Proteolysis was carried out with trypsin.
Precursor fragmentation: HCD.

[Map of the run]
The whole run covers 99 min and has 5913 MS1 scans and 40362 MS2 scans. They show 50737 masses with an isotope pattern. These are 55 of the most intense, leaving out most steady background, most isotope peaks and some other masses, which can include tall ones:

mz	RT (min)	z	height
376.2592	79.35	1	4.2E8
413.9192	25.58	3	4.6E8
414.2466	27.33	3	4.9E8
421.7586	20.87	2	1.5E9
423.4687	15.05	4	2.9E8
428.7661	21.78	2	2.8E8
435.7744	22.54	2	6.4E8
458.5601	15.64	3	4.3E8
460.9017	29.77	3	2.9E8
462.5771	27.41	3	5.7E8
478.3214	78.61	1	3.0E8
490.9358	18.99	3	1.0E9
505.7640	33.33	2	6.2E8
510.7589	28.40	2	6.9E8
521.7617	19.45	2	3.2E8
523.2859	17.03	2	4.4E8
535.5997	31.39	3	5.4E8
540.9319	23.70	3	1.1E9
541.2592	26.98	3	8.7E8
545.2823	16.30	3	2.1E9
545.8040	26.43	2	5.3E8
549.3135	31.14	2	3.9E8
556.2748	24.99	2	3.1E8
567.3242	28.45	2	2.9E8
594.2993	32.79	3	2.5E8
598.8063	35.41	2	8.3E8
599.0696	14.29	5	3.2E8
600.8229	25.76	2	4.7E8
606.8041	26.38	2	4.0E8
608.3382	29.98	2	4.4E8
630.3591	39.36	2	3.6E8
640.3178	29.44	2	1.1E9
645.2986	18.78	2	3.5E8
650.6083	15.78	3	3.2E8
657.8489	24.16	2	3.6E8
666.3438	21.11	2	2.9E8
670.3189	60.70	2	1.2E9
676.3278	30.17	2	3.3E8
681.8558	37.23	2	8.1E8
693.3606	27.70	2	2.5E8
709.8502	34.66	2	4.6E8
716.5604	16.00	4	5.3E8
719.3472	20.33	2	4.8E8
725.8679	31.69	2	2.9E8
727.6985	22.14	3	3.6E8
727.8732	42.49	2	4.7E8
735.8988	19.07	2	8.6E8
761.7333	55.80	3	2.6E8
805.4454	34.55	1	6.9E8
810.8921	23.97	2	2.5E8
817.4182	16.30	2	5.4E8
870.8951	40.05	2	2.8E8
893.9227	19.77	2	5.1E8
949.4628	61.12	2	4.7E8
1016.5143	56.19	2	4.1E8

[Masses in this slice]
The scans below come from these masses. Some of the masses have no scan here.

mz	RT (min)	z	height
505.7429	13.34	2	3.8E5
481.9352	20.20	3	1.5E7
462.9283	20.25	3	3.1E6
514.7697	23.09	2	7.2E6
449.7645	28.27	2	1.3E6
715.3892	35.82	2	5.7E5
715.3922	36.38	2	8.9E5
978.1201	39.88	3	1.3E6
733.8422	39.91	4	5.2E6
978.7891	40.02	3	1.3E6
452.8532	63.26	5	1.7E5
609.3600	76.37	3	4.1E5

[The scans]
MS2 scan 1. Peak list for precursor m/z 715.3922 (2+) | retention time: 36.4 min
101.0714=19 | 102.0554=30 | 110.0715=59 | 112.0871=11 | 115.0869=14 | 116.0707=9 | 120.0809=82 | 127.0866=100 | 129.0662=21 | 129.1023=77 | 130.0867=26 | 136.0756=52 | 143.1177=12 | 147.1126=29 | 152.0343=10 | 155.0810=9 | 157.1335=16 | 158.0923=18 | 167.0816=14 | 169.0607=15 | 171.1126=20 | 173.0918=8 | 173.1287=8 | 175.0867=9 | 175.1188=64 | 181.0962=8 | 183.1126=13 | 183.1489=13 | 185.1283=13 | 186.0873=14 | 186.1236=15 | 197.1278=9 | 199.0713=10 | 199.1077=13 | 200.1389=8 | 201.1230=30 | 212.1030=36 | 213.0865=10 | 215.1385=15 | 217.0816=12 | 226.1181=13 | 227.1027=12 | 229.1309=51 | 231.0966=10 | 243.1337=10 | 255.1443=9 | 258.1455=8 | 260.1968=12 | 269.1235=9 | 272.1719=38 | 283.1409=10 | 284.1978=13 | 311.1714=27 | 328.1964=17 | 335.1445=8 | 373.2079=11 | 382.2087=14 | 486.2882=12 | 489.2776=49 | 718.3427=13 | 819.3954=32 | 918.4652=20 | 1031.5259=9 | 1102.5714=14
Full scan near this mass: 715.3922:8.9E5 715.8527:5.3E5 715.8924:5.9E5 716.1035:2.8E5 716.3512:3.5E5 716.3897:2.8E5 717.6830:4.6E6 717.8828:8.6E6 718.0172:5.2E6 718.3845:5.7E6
Matches:
1) GK[+43.0058]VALVTGGDSGIGR [0.50]
2) [+43.0058]-GKVALVTGGDSGIGR [0.35]
Assigned peaks (best match):
imm R-NH3 112.0871
y1-NH3 158.0923
y1 175.1188
b2-NH3 212.1030
b2 229.1309
internal VTG 258.1455
internal VAL 284.1978
b3-NH3 311.1714
b3 328.1964
b4-NH3 382.2087
y5 489.2776
y8 718.3427
y9 819.3954
y10 918.4652
y12 1102.5714

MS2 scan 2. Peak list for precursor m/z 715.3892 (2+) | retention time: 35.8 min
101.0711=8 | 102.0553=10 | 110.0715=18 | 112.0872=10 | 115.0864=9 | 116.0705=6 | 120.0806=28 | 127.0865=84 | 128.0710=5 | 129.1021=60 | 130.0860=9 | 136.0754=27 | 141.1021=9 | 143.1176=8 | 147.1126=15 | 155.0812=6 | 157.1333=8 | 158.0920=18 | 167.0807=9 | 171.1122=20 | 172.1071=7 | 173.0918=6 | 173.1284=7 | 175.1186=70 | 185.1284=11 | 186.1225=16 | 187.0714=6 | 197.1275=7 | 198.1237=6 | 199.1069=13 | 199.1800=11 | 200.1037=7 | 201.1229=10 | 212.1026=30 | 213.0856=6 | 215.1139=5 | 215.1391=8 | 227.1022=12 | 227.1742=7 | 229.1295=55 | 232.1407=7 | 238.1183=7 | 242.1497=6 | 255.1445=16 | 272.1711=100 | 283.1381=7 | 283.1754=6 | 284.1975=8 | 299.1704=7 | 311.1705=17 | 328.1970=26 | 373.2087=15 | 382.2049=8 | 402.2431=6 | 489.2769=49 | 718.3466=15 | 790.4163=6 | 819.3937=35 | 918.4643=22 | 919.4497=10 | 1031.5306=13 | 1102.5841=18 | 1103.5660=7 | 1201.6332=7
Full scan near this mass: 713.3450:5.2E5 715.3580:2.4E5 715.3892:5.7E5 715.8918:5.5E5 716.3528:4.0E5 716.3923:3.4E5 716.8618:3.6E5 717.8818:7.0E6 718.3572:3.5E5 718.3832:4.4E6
Matches:
1) [+43.0058]-GKVALVTGGDSGIGR [0.75]
2) GK[+43.0058]VALVTGGDSGIGR [0.15]
Assigned peaks (best match):
imm R-NH3 112.0872
y1-NH3 158.0920
y1 175.1186
b2-NH3 212.1026
y2-NH3 215.1139
b2 229.1295
y2 232.1407
internal VAL 284.1975
b3-NH3 311.1705
b3 328.1970
b4-NH3 382.2049
y4 402.2431
y5 489.2769
y8 718.3466
y9 819.3937
y10 918.4643
y12 1102.5841

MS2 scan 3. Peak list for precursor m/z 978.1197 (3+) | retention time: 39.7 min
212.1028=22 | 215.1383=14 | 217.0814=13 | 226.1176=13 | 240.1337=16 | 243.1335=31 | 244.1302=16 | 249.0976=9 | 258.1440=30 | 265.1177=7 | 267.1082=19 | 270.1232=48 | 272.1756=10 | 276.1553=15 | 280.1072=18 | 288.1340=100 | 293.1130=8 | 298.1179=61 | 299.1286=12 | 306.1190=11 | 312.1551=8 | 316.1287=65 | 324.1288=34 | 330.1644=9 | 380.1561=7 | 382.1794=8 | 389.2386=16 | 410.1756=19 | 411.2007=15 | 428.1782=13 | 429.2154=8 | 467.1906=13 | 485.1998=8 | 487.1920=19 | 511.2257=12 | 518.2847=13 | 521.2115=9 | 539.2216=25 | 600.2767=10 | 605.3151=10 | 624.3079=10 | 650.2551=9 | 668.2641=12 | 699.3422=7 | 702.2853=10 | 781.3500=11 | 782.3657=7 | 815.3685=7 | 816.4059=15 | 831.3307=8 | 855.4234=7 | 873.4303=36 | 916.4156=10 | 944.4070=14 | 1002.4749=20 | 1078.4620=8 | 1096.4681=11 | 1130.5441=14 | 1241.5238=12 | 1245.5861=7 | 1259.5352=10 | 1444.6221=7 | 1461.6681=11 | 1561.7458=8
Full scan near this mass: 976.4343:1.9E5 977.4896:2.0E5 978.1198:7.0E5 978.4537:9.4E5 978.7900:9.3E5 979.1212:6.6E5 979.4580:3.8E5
Matches:
1) EWLESQGHEYIVTDDKEGPNSELEK [0.99]
Assigned peaks:
internal PN 212.1028
internal LE-CO 215.1383
internal ES 217.0814
internal LE 243.1335
internal DK 244.1302
internal HE-H2O 249.0976
y2-H2O 258.1440
internal EY-CO 265.1177
internal HE 267.1082
y2 276.1553
a2 288.1340
internal EY 293.1130
b2-H2O 298.1179
internal GHE-H2O 306.1190
internal LES-H2O 312.1551
b2 316.1287
internal GHE 324.1288
internal LES 330.1644
y3 389.2386
internal SQGH 410.1756
b3-H2O 411.2007
internal PNSE 428.1782
b3 429.2154
internal GHEY 487.1920
y4 518.2847
y5 605.3151
y7 816.4059
y8-H2O 855.4234
y8 873.4303
y9 1002.4749
b9-H2O 1078.4620
b9 1096.4681
b10-H2O 1241.5238
y11 1245.5861
b10 1259.5352
y13 1461.6681

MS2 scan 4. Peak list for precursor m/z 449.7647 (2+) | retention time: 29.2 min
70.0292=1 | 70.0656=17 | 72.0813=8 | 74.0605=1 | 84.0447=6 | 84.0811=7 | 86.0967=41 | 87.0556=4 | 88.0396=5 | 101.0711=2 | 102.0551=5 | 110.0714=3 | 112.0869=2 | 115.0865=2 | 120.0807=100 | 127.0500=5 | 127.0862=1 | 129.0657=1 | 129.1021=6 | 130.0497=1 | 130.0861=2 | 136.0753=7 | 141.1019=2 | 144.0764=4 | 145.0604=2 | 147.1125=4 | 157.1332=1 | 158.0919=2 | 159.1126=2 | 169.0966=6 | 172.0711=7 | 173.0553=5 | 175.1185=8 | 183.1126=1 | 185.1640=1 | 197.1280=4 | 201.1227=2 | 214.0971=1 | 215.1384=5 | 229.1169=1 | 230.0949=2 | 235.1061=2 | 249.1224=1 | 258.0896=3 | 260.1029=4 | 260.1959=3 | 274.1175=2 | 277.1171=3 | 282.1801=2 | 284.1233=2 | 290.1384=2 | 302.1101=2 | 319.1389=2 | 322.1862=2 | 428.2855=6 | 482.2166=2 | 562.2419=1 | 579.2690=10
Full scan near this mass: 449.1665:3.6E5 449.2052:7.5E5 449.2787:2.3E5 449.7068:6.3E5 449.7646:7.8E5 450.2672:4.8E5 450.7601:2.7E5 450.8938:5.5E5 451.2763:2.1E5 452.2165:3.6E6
Matches:
1) ELLDPAIK [0.85]
Assigned peaks:
imm P 70.0656
imm E-H2O 84.0447
imm K-NH3 84.0811
imm L/I 86.0967
imm D 88.0396
a1 102.0551
y1-H2O 129.1021
y1-NH3 130.0861
y1 147.1125
a2 215.1384
y2 260.1959
internal PAI 282.1801
internal DPA 284.1233
y4 428.2855

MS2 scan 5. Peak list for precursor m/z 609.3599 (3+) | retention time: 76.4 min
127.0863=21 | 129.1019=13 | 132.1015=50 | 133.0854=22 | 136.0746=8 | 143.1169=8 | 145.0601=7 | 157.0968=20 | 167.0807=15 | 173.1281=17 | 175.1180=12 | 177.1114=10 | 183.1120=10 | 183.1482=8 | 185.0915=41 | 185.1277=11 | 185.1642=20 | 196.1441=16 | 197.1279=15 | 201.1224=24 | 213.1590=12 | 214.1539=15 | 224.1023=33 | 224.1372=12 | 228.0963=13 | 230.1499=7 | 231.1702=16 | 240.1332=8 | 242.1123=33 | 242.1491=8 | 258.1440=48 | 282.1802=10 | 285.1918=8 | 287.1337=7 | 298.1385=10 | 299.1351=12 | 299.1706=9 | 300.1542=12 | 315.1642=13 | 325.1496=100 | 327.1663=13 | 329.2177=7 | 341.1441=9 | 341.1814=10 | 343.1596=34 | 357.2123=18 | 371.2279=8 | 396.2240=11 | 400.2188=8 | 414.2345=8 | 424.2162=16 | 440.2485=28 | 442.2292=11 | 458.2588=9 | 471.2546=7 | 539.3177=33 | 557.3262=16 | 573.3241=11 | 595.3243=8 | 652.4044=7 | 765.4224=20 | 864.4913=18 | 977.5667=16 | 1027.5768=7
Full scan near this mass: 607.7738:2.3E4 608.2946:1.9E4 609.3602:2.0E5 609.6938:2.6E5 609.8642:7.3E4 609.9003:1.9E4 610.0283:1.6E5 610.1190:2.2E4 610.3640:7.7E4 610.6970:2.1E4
Matches: no peptide assigned

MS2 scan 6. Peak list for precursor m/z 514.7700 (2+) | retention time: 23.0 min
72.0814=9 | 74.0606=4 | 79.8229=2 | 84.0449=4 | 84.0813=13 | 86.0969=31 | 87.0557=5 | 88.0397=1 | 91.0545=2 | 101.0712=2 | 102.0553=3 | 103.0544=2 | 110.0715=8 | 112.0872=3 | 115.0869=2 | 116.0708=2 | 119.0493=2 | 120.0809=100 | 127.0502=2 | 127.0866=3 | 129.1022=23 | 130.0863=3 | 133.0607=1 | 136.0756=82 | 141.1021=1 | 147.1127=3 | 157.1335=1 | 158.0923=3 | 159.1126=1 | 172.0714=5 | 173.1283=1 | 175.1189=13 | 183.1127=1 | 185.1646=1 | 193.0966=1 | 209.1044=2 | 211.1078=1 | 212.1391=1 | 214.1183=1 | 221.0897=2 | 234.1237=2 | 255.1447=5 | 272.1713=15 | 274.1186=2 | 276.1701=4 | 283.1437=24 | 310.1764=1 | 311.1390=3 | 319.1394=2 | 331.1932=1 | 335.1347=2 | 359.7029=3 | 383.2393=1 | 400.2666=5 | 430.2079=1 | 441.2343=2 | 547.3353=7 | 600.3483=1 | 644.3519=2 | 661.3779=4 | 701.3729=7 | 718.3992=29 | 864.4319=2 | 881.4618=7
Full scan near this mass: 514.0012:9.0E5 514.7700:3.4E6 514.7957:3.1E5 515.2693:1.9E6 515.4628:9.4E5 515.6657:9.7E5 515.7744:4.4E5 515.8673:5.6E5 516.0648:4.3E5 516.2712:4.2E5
Matches:
1) FYGNFKPR [0.99]
Assigned peaks:
imm K-NH3 84.0813
imm N 87.0557
imm R-NH3 112.0872
imm F 120.0809
imm Y 136.0756
y1-NH3 158.0923
internal GN 172.0714
y1 175.1189
internal YG-CO 193.0966
internal YG 221.0897
y2-NH3 255.1447
y2 272.1713
internal FK 276.1701
a2 283.1437
b2 311.1390
internal GNF 319.1394
y5^2 331.1932
internal YGN 335.1347
y6^2 359.7029
y3-NH3 383.2393
y3 400.2666
y7^2 441.2343
y4 547.3353
y5-NH3 644.3519
y5 661.3779
y6-NH3 701.3729
y6 718.3992
y7-NH3 864.4319
y7 881.4618

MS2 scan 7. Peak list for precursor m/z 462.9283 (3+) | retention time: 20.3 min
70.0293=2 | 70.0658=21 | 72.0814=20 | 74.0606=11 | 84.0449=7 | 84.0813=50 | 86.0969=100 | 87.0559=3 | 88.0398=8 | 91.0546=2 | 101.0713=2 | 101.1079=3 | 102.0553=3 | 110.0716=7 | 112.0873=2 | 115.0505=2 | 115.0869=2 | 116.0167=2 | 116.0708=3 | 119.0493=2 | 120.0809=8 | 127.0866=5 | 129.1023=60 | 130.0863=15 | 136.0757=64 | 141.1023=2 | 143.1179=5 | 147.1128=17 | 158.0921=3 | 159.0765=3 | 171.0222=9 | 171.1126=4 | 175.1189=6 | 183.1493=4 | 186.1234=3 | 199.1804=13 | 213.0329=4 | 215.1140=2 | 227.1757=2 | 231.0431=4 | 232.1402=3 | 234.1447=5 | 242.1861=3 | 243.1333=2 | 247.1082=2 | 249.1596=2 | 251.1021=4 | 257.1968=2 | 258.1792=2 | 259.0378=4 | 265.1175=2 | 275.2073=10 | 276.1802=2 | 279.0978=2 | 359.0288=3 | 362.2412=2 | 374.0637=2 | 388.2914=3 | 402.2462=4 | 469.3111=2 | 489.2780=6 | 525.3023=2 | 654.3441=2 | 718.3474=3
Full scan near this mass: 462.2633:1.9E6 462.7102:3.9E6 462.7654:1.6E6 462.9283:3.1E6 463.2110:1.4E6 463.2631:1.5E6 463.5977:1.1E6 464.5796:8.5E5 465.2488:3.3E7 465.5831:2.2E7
Matches:
1) GKVALVTGGDSGIGR [0.98]
Assigned peaks:
imm V 72.0814
imm T 74.0606
imm K-NH3 84.0813
imm L/I 86.0969
imm D 88.0398
imm K 101.1079
imm R-NH3 112.0873
y1-NH3 158.0921
y1 175.1189
b2 186.1234
y2-NH3 215.1140
y2 232.1402
a3 257.1968
b6-NH3^2 276.1802
y4 402.2462
b5 469.3111
y5 489.2780
y8 718.3474

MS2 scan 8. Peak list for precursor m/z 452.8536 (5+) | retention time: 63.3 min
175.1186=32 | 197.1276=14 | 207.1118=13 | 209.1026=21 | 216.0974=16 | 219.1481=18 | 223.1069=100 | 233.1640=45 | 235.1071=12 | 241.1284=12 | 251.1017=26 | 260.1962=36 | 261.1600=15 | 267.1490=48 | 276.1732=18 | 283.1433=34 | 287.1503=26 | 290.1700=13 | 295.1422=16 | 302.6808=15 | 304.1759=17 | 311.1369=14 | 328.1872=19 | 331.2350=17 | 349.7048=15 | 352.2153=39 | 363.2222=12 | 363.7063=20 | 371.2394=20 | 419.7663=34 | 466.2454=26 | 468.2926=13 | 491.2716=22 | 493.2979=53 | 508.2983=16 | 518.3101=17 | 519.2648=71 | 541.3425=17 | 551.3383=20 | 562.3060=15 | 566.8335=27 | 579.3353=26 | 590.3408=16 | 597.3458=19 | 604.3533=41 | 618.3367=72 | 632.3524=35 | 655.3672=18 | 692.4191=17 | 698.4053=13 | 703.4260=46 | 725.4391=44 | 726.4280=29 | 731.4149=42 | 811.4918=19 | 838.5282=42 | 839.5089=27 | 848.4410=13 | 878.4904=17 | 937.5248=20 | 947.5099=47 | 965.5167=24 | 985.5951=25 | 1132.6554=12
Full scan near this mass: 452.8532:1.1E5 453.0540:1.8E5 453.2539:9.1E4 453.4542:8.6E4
Matches:
1) VFRTNIFSYFFLTRHALK [0.99]
Assigned peaks:
a2 219.1481
y2 260.1962
y3 331.2350
y6^2 363.2222
internal LTR 371.2394
y7^2 419.7663
y4 468.2926
y8^2 493.2979
internal LTRH 508.2983
internal FLTR 518.3101
internal FRTN 519.2648
y9^2 566.8335
a5 590.3408
b5 618.3367
a6 703.4260
y6 725.4391
b6 731.4149
y7 838.5282
b7 878.4904
a8 937.5248
b8-H2O 947.5099
b8 965.5167
y8 985.5951
y9 1132.6554

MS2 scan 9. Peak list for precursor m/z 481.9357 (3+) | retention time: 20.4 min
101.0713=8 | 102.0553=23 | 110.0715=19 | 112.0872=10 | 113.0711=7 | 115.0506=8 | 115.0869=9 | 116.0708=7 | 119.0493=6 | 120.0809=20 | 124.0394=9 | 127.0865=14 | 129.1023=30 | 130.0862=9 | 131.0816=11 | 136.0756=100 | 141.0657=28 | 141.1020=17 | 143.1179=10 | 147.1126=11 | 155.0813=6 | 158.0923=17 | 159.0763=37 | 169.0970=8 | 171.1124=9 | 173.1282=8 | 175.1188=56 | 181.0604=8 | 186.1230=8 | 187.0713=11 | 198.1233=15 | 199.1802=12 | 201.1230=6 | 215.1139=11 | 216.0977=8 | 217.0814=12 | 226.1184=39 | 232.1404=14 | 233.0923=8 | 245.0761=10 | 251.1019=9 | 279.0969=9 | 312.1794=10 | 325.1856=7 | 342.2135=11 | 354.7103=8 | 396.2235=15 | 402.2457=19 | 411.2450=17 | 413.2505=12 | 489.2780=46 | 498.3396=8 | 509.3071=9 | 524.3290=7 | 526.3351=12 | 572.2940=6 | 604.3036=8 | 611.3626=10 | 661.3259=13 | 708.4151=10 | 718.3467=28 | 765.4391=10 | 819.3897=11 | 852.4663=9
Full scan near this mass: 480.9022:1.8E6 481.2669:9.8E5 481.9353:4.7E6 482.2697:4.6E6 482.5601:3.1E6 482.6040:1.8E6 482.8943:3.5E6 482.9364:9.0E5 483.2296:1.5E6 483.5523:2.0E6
Compared with scan 7, the neutral mass is about 57.02 Da heavier. Shared peaks include that scan's y1, y2, y4, y5 and y8. Shifted by that mass: that scan's b5 to 526.3351.
Matches:
1) [+57.0215]-GKVALVTGGDSGIGR [0.65]
2) GK[+57.0215]VALVTGGDSGIGR [0.10]
Assigned peaks (best match):
imm R-NH3 112.0872
b2-H2O^2 113.0711
b1 115.0506
y1-NH3 158.0923
y1 175.1188
b4-H2O^2 198.1233
y2-NH3 215.1139
internal TGG 216.0977
b2-NH3 226.1184
y2 232.1404
b3-NH3 325.1856
b3 342.2135
b4-NH3 396.2235
y4 402.2457
b4 413.2505
y5 489.2780
a5 498.3396
b5-NH3 509.3071
b5 526.3351
y6 604.3036
y7 661.3259
y8 718.3467
y9 819.3897

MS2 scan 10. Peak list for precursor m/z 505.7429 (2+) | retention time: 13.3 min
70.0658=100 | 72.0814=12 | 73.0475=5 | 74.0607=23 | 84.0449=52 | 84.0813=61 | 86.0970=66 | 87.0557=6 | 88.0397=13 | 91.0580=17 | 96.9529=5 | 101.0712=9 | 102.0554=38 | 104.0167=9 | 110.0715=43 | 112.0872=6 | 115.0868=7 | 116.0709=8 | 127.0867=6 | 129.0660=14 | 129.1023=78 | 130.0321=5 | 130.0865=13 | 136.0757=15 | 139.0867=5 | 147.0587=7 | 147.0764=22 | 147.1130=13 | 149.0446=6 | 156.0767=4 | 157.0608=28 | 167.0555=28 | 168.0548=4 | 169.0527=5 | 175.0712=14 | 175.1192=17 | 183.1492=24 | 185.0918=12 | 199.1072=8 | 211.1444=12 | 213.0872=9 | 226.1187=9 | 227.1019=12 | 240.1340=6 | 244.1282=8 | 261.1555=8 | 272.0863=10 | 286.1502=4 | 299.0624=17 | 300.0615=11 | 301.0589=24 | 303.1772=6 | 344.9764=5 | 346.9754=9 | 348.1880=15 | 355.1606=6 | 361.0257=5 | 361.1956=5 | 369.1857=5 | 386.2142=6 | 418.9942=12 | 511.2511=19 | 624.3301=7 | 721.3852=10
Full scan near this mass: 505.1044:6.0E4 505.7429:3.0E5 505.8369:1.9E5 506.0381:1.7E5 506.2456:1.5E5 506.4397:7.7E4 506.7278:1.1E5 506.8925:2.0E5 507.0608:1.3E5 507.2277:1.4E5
Matches:
1) SSDPIYSNK [0.99]
Assigned peaks:
imm P 70.0658
imm K-NH3 84.0813
imm L/I 86.0970
imm N 87.0557
imm D 88.0397
y1-H2O 129.1023
y1-NH3 130.0865
imm Y 136.0757
a2 147.0764
y1 147.1130
b2-H2O 157.0608
b2 175.0712
y2-NH3 244.1282
y2 261.1555
b3-H2O 272.0863
y3 348.1880
y6^2 361.1956
y4 511.2511
y5 624.3301
y6 721.3852

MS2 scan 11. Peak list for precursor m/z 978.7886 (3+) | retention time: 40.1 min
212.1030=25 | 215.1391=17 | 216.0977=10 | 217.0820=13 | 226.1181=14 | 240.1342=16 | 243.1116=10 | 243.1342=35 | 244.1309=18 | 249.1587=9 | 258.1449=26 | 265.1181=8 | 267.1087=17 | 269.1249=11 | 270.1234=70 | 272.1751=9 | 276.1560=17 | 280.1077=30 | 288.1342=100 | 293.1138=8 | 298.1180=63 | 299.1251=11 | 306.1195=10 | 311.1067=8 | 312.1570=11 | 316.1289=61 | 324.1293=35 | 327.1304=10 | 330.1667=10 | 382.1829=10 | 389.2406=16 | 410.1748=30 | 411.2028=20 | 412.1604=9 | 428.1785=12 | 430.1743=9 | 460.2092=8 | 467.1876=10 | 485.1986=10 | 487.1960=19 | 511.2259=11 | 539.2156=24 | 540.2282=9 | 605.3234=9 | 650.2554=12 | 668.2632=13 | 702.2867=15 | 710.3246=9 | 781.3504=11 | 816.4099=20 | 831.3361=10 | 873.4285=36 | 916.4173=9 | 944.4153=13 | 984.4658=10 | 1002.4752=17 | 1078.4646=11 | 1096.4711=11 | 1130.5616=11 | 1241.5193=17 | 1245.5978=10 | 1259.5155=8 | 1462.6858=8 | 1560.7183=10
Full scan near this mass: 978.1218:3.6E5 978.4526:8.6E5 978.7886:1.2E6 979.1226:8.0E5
Matches:
1) EWLESQGHEYIVTDDKEGPNSELEK with an M+2 precursor [0.99]
Assigned peaks:
internal PN 212.1030
internal LE-CO 215.1391
internal SQ 216.0977
internal ES 217.0820
internal LE 243.1342
internal DK 244.1309
y2-H2O 258.1449
internal EY-CO 265.1181
internal HE 267.1087
internal GPN 269.1249
y2 276.1560
a2 288.1342
internal EY 293.1138
b2-H2O 298.1180
internal GHE-H2O 306.1195
internal LES-H2O 312.1570
b2 316.1289
internal GHE 324.1293
internal LES 330.1667
y3 389.2406
b3-H2O 411.2028
internal HEY-H2O 412.1604
internal PNSE 428.1785
internal HEY 430.1743
internal GHEY 487.1960
b9-NH3^2 540.2282
y7 816.4099
y8 873.4285
y9-H2O 984.4658
y9 1002.4752
b9-H2O 1078.4646
b9 1096.4711
y10 1130.5616
b10-H2O 1241.5193
y11 1245.5978

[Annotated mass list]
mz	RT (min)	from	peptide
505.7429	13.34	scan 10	SSDPIYSNK
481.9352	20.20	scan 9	[+57.0215]-GKVALVTGGDSGIGR (uncertain)
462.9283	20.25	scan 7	GKVALVTGGDSGIGR
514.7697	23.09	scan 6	FYGNFKPR
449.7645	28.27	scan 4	ELLDPAIK
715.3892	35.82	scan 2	[+43.0058]-GKVALVTGGDSGIGR (site uncertain)
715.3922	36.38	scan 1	GK[+43.0058]VALVTGGDSGIGR (site uncertain)
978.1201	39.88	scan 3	EWLESQGHEYIVTDDKEGPNSELEK
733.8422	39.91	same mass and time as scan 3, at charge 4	EWLESQGHEYIVTDDKEGPNSELEK
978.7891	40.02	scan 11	EWLESQGHEYIVTDDKEGPNSELEK with an M+2 precursor
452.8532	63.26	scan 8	VFRTNIFSYFFLTRHALK
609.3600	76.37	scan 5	unknown